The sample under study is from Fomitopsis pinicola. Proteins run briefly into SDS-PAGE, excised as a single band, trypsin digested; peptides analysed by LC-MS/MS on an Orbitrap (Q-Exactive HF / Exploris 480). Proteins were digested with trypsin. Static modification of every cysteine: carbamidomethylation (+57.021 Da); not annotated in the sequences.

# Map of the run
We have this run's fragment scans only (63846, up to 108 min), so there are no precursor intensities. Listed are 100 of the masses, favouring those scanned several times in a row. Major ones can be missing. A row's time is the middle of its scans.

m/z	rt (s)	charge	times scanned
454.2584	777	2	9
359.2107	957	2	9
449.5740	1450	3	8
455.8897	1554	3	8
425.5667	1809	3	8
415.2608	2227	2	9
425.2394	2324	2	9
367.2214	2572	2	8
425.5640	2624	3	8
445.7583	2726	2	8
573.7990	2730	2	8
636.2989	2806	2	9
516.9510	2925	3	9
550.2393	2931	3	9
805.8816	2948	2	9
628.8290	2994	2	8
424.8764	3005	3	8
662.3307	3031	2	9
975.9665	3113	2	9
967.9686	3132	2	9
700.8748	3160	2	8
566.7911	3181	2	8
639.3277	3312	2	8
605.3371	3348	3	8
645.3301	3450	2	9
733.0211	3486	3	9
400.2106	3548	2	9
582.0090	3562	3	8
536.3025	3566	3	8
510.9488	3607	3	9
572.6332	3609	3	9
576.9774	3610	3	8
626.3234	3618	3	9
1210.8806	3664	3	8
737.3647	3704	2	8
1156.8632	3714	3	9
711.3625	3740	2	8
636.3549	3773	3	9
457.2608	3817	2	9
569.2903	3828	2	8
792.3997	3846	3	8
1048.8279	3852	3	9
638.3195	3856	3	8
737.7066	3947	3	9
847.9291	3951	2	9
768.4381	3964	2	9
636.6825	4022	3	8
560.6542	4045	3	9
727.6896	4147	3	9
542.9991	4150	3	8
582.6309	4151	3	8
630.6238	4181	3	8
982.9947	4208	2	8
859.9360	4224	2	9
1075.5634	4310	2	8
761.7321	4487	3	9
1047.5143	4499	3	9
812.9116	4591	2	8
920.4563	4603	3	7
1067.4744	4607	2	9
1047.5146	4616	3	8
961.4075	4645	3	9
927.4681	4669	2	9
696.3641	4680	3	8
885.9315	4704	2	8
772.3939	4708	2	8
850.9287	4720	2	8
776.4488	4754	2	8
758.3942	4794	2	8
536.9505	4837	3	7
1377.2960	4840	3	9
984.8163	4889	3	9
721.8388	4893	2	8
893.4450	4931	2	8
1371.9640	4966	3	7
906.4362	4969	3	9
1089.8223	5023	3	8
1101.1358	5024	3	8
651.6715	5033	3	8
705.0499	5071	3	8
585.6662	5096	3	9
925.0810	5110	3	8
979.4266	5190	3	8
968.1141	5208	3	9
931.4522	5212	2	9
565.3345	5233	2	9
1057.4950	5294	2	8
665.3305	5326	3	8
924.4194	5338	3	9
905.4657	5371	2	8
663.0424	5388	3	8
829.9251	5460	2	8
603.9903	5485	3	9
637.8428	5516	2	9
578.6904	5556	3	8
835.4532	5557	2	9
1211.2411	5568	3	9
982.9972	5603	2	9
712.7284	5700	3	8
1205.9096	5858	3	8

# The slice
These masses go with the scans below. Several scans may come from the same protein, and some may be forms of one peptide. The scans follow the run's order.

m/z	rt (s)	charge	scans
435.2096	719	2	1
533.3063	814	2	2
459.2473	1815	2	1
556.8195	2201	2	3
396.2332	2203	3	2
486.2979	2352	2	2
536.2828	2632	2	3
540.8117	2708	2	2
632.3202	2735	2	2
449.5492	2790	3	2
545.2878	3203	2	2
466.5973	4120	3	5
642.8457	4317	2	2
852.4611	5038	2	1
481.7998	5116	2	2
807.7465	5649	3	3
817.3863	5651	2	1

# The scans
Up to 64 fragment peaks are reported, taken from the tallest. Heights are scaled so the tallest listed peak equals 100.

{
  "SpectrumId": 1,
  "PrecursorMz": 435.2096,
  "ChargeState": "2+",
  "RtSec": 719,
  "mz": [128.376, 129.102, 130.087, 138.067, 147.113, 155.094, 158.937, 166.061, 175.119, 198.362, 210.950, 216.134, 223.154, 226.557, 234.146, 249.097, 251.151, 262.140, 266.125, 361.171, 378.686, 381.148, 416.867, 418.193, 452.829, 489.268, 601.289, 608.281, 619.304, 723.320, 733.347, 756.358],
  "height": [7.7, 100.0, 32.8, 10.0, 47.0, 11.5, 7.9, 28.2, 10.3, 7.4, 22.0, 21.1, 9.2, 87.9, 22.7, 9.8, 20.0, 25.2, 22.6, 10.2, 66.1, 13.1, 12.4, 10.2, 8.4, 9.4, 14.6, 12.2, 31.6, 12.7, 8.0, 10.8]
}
Best candidate: HQDVQDK (near certain)
Protein: Cytochrome P450 (FOMPIDRAFT_1026044, S8DN50, Fomitopsis schrenkii)
Assigned peaks: 129.102 -> y1-H2O | 130.087 -> y1-NH3 | 147.113 -> y1 | 249.097 -> b2-NH3 | 262.140 -> y2 | 266.125 -> b2 | 381.148 -> b3 | 489.268 -> y4 | 608.281 -> b5

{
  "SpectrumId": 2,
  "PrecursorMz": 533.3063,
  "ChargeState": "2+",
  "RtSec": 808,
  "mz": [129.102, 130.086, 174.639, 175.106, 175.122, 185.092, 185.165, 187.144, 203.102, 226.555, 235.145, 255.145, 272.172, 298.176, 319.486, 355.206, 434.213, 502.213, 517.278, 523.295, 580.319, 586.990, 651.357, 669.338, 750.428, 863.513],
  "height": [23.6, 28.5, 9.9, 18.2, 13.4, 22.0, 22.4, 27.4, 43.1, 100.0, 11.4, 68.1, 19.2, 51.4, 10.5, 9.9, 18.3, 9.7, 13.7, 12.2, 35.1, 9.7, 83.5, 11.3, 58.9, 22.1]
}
Best candidate: TTIVAGPAHAK (near certain)
Protein: Uncharacterized protein (FOMPIDRAFT_1032485, S8DSR7, Fomitopsis schrenkii)
Assigned peaks: 129.102 -> y1-H2O | 130.086 -> y1-NH3 | 175.106 -> a2 | 185.092 -> b2-H2O | 203.102 -> b2 | 298.176 -> b3-H2O | 355.206 -> y3 | 523.295 -> y5 | 580.319 -> y6 | 651.357 -> y7 | 750.428 -> y8 | 863.513 -> y9

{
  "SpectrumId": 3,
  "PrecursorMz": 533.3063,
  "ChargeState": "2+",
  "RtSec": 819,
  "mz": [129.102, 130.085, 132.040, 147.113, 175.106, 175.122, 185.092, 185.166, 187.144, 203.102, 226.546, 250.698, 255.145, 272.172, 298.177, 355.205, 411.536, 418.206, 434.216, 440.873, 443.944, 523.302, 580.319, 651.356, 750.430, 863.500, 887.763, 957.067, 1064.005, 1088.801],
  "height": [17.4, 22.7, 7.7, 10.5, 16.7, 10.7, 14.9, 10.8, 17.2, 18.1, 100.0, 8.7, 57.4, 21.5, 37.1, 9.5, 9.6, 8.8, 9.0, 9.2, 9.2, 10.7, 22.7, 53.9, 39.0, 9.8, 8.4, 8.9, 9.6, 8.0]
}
The same precursor as scan 2 and at about the same time. Recurring here: that scan's b2, y3, y5, y6, y7, y8 and y9.
Best candidate: TTIVAGPAHAK (near certain)
Protein: Uncharacterized protein (FOMPIDRAFT_1032485, S8DSR7, Fomitopsis schrenkii)
Assigned peaks: 129.102 -> y1-H2O | 130.085 -> y1-NH3 | 147.113 -> y1 | 175.106 -> a2 | 185.092 -> b2-H2O | 203.102 -> b2 | 298.177 -> b3-H2O | 355.205 -> y3 | 523.302 -> y5 | 580.319 -> y6 | 651.356 -> y7 | 750.430 -> y8 | 863.500 -> y9

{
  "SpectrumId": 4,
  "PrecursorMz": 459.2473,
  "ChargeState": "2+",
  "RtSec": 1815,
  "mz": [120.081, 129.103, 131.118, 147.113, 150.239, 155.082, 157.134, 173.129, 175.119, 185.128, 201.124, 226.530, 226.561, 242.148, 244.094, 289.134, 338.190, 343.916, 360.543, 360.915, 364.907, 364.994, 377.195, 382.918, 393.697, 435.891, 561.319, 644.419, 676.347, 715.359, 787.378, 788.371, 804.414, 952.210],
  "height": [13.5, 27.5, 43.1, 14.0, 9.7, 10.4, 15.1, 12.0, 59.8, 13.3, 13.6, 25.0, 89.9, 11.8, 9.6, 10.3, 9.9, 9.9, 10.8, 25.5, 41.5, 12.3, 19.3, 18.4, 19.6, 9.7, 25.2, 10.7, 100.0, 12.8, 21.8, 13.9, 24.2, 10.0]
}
Best candidate: LQDAIAMR (very likely)
Protein: Cytochrome P450 (FOMPIDRAFT_1026044, S8DN50, Fomitopsis schrenkii)
Assigned peaks: 175.119 -> y1 | 242.148 -> b2 | 289.134 -> y2-NH3 | 377.195 -> y3 | 393.697 -> y7-H2O^2 | 561.319 -> y5 | 676.347 -> y6 | 787.378 -> y7-NH3 | 804.414 -> y7

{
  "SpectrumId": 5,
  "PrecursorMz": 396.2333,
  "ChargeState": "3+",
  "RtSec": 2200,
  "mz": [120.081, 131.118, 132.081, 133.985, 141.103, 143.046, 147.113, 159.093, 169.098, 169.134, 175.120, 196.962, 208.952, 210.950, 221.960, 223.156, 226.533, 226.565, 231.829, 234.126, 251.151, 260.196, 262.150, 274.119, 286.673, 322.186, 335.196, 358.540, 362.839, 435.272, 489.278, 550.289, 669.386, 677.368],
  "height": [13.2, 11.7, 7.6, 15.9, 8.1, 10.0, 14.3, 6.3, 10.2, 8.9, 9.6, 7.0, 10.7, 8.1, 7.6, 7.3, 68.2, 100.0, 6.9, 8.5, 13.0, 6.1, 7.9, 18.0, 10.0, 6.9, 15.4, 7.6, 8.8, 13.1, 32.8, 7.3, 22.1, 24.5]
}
Best candidate: LHAPVPHLFR (near certain)
Protein: Cytochrome P450 (FOMPIDRAFT_1026044, S8DN50, Fomitopsis schrenkii)
Assigned peaks: 120.081 -> F immonium | 175.120 -> y1 | 223.156 -> a2 | 251.151 -> b2 | 286.673 -> y4^2 | 322.186 -> b3 | 335.196 -> y5^2 | 358.540 -> y9^3 | 435.272 -> y3 | 669.386 -> y5

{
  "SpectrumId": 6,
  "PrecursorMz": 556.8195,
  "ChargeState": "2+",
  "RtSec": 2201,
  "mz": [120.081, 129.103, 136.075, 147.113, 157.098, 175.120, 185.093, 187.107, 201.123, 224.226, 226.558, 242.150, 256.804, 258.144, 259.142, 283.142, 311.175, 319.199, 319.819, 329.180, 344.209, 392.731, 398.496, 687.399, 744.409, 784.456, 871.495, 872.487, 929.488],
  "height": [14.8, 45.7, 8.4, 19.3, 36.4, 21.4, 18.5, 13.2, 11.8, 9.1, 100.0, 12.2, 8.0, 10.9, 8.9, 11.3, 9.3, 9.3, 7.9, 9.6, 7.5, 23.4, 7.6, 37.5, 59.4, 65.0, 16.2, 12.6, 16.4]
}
Best candidate: AGLSPPGTLTAK (very likely)
Protein: Oxysterol-binding protein (FOMPIDRAFT_1026138, S8DM82, Fomitopsis schrenkii)
Assigned peaks: 129.103 -> y1-H2O | 147.113 -> y1 | 201.123 -> y2-NH3 | 242.150 -> b3 | 258.144 -> int. GLS | 311.175 -> b4-H2O | 319.199 -> y3 | 329.180 -> b4 | 344.209 -> y7^2 | 392.731 -> y8^2 | 687.399 -> y7 | 784.456 -> y8 | 871.495 -> y9

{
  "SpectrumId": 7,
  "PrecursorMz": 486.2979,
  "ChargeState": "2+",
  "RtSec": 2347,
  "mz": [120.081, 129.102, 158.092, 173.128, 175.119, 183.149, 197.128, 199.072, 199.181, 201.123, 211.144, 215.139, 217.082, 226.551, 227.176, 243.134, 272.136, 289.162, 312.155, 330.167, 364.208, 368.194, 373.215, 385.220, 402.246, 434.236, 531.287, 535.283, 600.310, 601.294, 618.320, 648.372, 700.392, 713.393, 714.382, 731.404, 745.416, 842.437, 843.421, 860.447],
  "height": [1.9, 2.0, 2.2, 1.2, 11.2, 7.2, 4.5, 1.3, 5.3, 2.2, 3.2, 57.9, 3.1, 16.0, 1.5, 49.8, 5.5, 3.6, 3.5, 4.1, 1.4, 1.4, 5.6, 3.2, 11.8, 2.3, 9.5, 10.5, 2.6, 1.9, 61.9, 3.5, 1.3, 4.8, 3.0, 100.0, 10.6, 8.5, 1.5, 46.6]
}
Best candidate: LIPLTSATR (very likely)
Protein: Uncharacterized protein (FOMPIDRAFT_1032485, S8DSR7, Fomitopsis schrenkii)
Assigned peaks: 158.092 -> y1-NH3 | 175.119 -> y1 | 199.181 -> a2 | 227.176 -> b2 | 364.208 -> y7-H2O^2 | 373.215 -> y7^2 | 434.236 -> y4 | 535.283 -> y5 | 648.372 -> y6 | 745.416 -> y7
Probable co-eluting peptide: IEISELNR/2 at m/z 487.27, with 243.134 -> b2 | 289.162 -> y2 | 402.246 -> y3 | 531.287 -> y4 | 618.320 -> y5 | 731.404 -> y6 | 860.447 -> y7

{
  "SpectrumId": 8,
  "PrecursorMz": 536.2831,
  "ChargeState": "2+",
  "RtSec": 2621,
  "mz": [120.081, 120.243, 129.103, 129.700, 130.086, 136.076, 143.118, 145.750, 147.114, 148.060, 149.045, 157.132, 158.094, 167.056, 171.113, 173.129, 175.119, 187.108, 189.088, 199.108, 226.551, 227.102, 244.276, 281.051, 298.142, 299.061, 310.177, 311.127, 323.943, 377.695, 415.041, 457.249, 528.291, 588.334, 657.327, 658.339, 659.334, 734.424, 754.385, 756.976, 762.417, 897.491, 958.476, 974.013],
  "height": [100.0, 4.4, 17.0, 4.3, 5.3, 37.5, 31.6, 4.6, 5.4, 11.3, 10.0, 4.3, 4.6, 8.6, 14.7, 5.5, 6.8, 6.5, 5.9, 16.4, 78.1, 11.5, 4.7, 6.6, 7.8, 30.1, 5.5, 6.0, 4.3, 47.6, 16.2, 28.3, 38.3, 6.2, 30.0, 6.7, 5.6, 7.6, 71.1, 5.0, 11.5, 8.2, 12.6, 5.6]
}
Best candidate: LGFPEAPNAR (near certain)
Protein: Uncharacterized protein (FOMPIDRAFT_1032485, S8DSR7, Fomitopsis schrenkii)
Assigned peaks: 120.081 -> F immonium | 143.118 -> a2 | 158.094 -> y1-NH3 | 171.113 -> b2 | 175.119 -> y1 | 199.108 -> int. PE-CO | 227.102 -> int. PE | 298.142 -> int. PEA | 377.695 -> y7^2 | 457.249 -> y4 | 528.291 -> y5 | 657.327 -> y6 | 754.385 -> y7 | 958.476 -> y9

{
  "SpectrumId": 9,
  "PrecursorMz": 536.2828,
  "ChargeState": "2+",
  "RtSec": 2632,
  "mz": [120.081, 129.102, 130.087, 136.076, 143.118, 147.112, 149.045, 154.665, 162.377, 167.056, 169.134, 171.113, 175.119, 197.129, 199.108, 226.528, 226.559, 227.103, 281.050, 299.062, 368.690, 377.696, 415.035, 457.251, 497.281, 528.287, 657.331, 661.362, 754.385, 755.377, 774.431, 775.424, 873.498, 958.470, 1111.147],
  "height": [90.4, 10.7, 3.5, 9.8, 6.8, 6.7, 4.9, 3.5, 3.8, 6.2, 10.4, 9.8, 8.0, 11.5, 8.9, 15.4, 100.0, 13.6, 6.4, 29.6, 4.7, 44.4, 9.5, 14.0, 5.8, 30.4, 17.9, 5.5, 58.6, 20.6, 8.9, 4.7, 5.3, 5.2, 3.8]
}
Same precursor as scan 8 and at about the same time. The peaks in common include that scan's b2, y1, y4, y5, y6, y7, y7^2 and y9.
Best candidate: LGFPEAPNAR (near certain)
Protein: Uncharacterized protein (FOMPIDRAFT_1032485, S8DSR7, Fomitopsis schrenkii)
Assigned peaks: 120.081 -> F immonium | 143.118 -> a2 | 171.113 -> b2 | 175.119 -> y1 | 199.108 -> int. PE-CO | 227.103 -> int. PE | 368.690 -> y7-H2O^2 | 377.696 -> y7^2 | 457.251 -> y4 | 528.287 -> y5 | 657.331 -> y6 | 754.385 -> y7 | 958.470 -> y9

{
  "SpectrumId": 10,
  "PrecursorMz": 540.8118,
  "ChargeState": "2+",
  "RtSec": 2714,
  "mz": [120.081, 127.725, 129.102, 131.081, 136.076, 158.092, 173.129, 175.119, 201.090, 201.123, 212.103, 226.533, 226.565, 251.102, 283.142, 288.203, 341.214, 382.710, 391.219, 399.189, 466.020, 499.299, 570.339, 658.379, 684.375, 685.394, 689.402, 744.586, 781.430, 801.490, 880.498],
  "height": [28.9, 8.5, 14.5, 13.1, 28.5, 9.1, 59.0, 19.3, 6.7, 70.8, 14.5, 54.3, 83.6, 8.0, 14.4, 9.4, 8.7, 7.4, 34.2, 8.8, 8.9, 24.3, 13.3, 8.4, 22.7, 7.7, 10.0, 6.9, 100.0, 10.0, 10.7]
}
Best candidate: SIVPNAPNLR (near certain)
Protein: Cytochrome P450 (FOMPIDRAFT_1026044, S8DN50, Fomitopsis schrenkii)
Assigned peaks: 158.092 -> y1-NH3 | 173.129 -> a2 | 175.119 -> y1 | 201.123 -> b2 | 212.103 -> int. PN | 283.142 -> int. PNA | 288.203 -> y2 | 382.710 -> y7-NH3^2 | 391.219 -> y7^2 | 499.299 -> y4 | 570.339 -> y5 | 684.375 -> y6 | 781.430 -> y7 | 880.498 -> y8

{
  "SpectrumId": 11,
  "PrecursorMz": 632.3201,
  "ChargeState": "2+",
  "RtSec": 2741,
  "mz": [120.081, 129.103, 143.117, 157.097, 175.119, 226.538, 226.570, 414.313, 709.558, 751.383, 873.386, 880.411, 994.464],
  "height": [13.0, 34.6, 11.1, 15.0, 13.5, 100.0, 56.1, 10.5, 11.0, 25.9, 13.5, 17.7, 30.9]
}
Best candidate: GVLNEGGLYGER (very likely)
Protein: beta-galactosidase (DAEQUDRAFT_785541, A0A165QID5, Daedalea quercina)
Assigned peaks: 129.103 -> a2 | 157.097 -> b2 | 175.119 -> y1 | 751.383 -> y7 | 880.411 -> y8 | 994.464 -> y9

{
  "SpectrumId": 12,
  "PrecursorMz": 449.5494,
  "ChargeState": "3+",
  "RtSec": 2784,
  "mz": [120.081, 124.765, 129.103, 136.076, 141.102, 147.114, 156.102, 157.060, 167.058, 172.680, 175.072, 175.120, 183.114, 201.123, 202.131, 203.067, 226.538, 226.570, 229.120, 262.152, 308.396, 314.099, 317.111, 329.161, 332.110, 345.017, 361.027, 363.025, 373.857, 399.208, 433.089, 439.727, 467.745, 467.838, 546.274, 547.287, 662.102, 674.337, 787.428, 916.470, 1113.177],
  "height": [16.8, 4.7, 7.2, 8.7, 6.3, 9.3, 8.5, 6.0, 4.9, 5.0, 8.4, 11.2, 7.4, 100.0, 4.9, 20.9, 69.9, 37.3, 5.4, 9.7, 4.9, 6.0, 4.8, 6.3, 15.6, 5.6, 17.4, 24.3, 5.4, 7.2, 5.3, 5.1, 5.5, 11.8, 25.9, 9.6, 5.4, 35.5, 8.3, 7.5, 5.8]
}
Best candidate: DISDEIQFHSR (near certain)
Protein: Cytochrome P450 (FOMPIDRAFT_1026044, S8DN50, Fomitopsis schrenkii)
Assigned peaks: 120.081 -> F immonium | 175.072 -> int. SD-CO | 175.120 -> y1 | 201.123 -> a2 | 203.067 -> int. SD | 229.120 -> b2 | 262.152 -> y2 | 314.099 -> int. SDE-H2O | 329.161 -> y5-NH3^2 | 332.110 -> int. SDE | 399.208 -> y3 | 546.274 -> y4 | 674.337 -> y5 | 787.428 -> y6 | 916.470 -> y7

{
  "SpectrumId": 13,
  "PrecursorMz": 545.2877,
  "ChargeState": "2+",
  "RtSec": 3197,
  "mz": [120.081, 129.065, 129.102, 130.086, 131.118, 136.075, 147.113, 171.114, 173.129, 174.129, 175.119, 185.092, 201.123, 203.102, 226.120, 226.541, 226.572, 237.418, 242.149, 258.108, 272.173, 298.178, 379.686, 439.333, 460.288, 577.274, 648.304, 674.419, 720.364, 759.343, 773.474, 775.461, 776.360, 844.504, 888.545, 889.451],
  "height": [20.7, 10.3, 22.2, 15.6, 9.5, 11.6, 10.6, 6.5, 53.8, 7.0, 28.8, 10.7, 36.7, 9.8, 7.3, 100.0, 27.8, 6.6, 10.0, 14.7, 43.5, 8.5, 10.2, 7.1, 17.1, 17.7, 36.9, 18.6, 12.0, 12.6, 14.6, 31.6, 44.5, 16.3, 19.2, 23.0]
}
Best candidate: SLIQATWDR (near certain)
Protein: Uncharacterized protein (FOMPIDRAFT_1032485, S8DSR7, Fomitopsis schrenkii)
Assigned peaks: 173.129 -> a2 | 175.119 -> y1 | 201.123 -> b2 | 379.686 -> y6-H2O^2 | 577.274 -> y4 | 648.304 -> y5 | 759.343 -> y6-NH3 | 776.360 -> y6 | 889.451 -> y7
Probable co-eluting peptide: TTLTTLALTR/2 at m/z 545.83, with 203.102 -> b2 | 460.288 -> y4 | 674.419 -> y6 | 775.461 -> y7 | 888.545 -> y8

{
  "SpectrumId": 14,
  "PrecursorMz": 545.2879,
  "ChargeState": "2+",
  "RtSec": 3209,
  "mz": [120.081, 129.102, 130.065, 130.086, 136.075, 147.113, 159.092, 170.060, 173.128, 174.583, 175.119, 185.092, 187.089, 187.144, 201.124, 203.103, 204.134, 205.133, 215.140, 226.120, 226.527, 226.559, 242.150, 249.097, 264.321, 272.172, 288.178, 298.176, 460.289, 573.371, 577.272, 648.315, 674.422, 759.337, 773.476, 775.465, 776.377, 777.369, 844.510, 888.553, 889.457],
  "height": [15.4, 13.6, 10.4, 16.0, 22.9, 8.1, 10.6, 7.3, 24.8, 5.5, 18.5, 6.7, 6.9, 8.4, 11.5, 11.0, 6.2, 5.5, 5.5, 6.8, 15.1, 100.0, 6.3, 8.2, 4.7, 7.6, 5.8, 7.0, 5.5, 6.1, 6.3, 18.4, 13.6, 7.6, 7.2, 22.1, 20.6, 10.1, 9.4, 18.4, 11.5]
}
The same precursor as scan 13 and at about the same time. Shared peaks include scan 13's b2, y1, y4, y5, y6 and y7.
Best candidate: SLIQATWDR (near certain)
Protein: Uncharacterized protein (FOMPIDRAFT_1032485, S8DSR7, Fomitopsis schrenkii)
Assigned peaks: 159.092 -> W immonium | 173.128 -> a2 | 175.119 -> y1 | 201.124 -> b2 | 577.272 -> y4 | 648.315 -> y5 | 759.337 -> y6-NH3 | 776.377 -> y6 | 889.457 -> y7
Probable co-eluting peptide: TTLTTLALTR/2 at m/z 545.83, with 203.103 -> b2 | 460.289 -> y4 | 573.371 -> y5 | 674.422 -> y6 | 775.465 -> y7 | 888.553 -> y8

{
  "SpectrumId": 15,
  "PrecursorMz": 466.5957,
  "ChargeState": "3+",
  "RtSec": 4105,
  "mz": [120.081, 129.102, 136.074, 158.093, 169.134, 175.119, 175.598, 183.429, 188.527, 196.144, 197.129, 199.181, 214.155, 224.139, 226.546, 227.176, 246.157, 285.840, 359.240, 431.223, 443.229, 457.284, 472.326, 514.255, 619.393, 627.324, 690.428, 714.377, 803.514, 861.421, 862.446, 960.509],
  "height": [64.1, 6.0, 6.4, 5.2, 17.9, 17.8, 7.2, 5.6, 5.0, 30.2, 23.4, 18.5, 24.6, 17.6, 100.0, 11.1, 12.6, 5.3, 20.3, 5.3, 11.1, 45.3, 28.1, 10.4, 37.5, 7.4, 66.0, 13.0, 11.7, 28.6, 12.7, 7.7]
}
Best candidate: LLNPVFSIAHMR (near certain)
Protein: Cytochrome P450 (FOMPIDRAFT_1026044, S8DN50, Fomitopsis schrenkii)
Assigned peaks: 120.081 -> F immonium | 158.093 -> y1-NH3 | 175.119 -> y1 | 199.181 -> a2 | 227.176 -> b2 | 431.223 -> y7^2 | 514.255 -> y4 | 714.377 -> y6 | 960.509 -> y8
Probable co-eluting peptide: QLAFLLAR/2 at m/z 466.29, with 246.157 -> y2 | 359.240 -> y3 | 472.326 -> y4 | 619.393 -> y5 | 690.428 -> y6 | 803.514 -> y7

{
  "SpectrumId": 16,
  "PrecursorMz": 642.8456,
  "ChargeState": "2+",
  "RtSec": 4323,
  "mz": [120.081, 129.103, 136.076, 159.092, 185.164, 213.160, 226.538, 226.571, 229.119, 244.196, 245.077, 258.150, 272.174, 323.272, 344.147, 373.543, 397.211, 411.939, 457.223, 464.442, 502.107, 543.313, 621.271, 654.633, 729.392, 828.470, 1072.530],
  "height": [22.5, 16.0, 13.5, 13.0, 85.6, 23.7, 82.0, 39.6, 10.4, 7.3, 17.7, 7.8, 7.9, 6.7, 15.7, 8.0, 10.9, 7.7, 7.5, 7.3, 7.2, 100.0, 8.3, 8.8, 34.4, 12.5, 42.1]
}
Best candidate: VLDEVWPGLEK (very likely)
Protein: Uncharacterized protein (FOMPIDRAFT_1032485, S8DSR7, Fomitopsis schrenkii)
Assigned peaks: 129.103 -> y1-H2O | 159.092 -> W immonium | 185.164 -> a2 | 213.160 -> b2 | 229.119 -> int. LD | 245.077 -> int. DE | 344.147 -> int. DEV | 457.223 -> b4 | 543.313 -> y5 | 729.392 -> y6 | 828.470 -> y7 | 1072.530 -> y9

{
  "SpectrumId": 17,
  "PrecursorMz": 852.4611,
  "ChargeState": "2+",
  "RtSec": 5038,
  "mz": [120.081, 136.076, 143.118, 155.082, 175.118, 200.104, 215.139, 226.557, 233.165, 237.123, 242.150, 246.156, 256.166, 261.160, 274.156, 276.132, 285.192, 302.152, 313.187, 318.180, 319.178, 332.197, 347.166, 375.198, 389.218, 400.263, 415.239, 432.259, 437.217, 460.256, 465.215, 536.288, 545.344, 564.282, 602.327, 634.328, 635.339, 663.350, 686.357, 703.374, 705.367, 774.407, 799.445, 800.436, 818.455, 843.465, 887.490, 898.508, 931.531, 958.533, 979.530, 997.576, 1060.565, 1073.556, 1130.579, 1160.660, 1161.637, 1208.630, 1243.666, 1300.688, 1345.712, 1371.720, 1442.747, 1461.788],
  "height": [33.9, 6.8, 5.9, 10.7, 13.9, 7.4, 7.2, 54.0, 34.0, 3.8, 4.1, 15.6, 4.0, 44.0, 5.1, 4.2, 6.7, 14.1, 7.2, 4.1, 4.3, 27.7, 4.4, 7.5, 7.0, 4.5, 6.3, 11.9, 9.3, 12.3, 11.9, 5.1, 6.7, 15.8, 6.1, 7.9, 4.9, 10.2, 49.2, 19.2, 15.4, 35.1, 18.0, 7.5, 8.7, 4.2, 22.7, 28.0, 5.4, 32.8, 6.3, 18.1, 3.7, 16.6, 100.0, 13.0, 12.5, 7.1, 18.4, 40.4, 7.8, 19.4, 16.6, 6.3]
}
Best candidate: EIPGFYVVIPAGGAGTR (very likely)
Protein: Uncharacterized protein (FOMPIDRAFT_1032485, S8DSR7, Fomitopsis schrenkii)
Assigned peaks: 120.081 -> F immonium | 136.076 -> Y immonium | 175.118 -> y1 | 215.139 -> a2 | 302.152 -> int. PGF | 465.215 -> int. PGFY | 564.282 -> int. PGFYV | 663.350 -> int. PGFYVV | 686.357 -> y8 | 799.445 -> y9 | 898.508 -> y10 | 997.576 -> y11 | 1243.666 -> b12 | 1300.688 -> b13 | 1371.720 -> b14 | 1461.788 -> y15
Probable co-eluting peptide: FLAAGIGDALATNLEAR/2 at m/z 851.96, with 246.156 -> y2 | 261.160 -> b2 | 332.197 -> b3 | 375.198 -> y3 | 460.256 -> b5 | 602.327 -> y5 | 703.374 -> y6 | 774.407 -> y7 | 887.490 -> y8 | 958.533 -> y9 | 1073.556 -> y10 | 1130.579 -> y11 | 1442.747 -> y15

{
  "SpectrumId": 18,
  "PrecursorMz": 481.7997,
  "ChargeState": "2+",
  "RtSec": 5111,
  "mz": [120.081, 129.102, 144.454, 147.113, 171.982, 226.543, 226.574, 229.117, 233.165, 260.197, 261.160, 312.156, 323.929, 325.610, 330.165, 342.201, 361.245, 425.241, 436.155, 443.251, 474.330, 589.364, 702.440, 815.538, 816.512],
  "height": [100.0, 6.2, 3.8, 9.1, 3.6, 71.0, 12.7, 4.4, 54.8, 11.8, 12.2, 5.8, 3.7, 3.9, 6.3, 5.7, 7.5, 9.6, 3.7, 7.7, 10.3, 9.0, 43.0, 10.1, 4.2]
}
Best candidate: FLLDLTLK (near certain)
Protein: Uncharacterized protein (FOMPIDRAFT_1032485, S8DSR7, Fomitopsis schrenkii)
Assigned peaks: 120.081 -> F immonium | 129.102 -> y1-H2O | 147.113 -> y1 | 229.117 -> int. LD | 233.165 -> a2 | 260.197 -> y2 | 261.160 -> b2 | 312.156 -> int. DLT-H2O | 330.165 -> int. DLT | 342.201 -> int. LLD | 361.245 -> y3 | 443.251 -> int. LDLT | 474.330 -> y4 | 702.440 -> y6

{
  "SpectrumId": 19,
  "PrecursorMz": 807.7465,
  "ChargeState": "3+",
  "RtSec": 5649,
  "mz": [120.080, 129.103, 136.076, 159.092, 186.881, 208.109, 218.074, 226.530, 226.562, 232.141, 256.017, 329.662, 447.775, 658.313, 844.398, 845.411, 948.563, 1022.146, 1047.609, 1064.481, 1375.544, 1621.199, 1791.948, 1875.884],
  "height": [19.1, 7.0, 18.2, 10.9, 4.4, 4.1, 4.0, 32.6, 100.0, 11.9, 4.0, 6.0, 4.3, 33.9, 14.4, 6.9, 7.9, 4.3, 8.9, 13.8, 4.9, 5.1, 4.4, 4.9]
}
Best candidate: KPLNPVLGEVFYGYWPDVDGR (very likely)
Protein: Oxysterol-binding protein (FOMPIDRAFT_1026138, S8DM82, Fomitopsis schrenkii)
Assigned peaks: 120.080 -> F immonium | 136.076 -> Y immonium | 159.092 -> W immonium | 232.141 -> y2 | 329.662 -> y6^2 | 658.313 -> y6 | 844.398 -> y7 | 948.563 -> b9 | 1047.609 -> b10 | 1064.481 -> y9

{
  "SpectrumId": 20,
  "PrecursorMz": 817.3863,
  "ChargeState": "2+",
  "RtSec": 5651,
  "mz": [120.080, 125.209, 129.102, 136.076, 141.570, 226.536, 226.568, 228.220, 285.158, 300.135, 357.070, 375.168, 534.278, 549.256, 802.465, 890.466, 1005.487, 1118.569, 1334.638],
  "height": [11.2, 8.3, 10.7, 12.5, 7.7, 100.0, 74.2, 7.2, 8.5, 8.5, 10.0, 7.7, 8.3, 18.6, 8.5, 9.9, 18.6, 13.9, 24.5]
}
Best candidate: NGQSEIDILDWMGR (very likely)
Protein: Cytochrome P450 (FOMPIDRAFT_1026044, S8DN50, Fomitopsis schrenkii)
Assigned peaks: 300.135 -> b3 | 549.256 -> y4 | 890.466 -> y7 | 1005.487 -> y8 | 1118.569 -> y9 | 1334.638 -> y11

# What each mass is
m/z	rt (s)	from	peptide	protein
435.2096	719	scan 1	HQDVQDK	Cytochrome P450 (S8DN50)
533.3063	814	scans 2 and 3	TTIVAGPAHAK	Uncharacterized protein (S8DSR7)
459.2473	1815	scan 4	LQDAIAMR	Cytochrome P450 (S8DN50)
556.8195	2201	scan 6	AGLSPPGTLTAK	Oxysterol-binding protein (S8DM82)
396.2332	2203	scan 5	LHAPVPHLFR	Cytochrome P450 (S8DN50)
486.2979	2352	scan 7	LIPLTSATR	Uncharacterized protein (S8DSR7)
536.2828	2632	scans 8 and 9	LGFPEAPNAR	Uncharacterized protein (S8DSR7)
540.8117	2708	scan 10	SIVPNAPNLR	Cytochrome P450 (S8DN50)
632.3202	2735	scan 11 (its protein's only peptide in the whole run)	GVLNEGGLYGER	beta-galactosidase (A0A165QID5) (rests on one peptide)
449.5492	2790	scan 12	DISDEIQFHSR	Cytochrome P450 (S8DN50)
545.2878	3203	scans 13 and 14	SLIQATWDR	Uncharacterized protein (S8DSR7)
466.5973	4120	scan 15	LLNPVFSIAHMR	Cytochrome P450 (S8DN50)
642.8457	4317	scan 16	VLDEVWPGLEK	Uncharacterized protein (S8DSR7)
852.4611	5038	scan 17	EIPGFYVVIPAGGAGTR	Uncharacterized protein (S8DSR7)
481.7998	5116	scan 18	FLLDLTLK	Uncharacterized protein (S8DSR7)
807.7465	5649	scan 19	KPLNPVLGEVFYGYWPDVDGR	Oxysterol-binding protein (S8DM82)
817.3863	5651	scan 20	NGQSEIDILDWMGR	Cytochrome P450 (S8DN50)

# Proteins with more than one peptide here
- Scans 1, 4, 5, 10, 12, 15 and 20: 7 peptides of Cytochrome P450 (FOMPIDRAFT_1026044, S8DN50, Fomitopsis schrenkii). These scans cover residues 134-145, 158-165, 168-181, 214-223, 258-268, 346-352 and 389-398 of its 548 residues.
- Scans 2, 3, 7, 8, 9, 13, 14, 16, 17 and 18: 7 peptides of Uncharacterized protein (FOMPIDRAFT_1032485, S8DSR7, Fomitopsis schrenkii). These scans cover residues 120-136, 148-155, 158-186, 283-292 and 360-370 of its 487 residues.
- Scans 6 and 19: 2 peptides of Oxysterol-binding protein (FOMPIDRAFT_1026138, S8DM82, Fomitopsis schrenkii). These scans cover residues 102-122 and 243-254 of its 381 residues.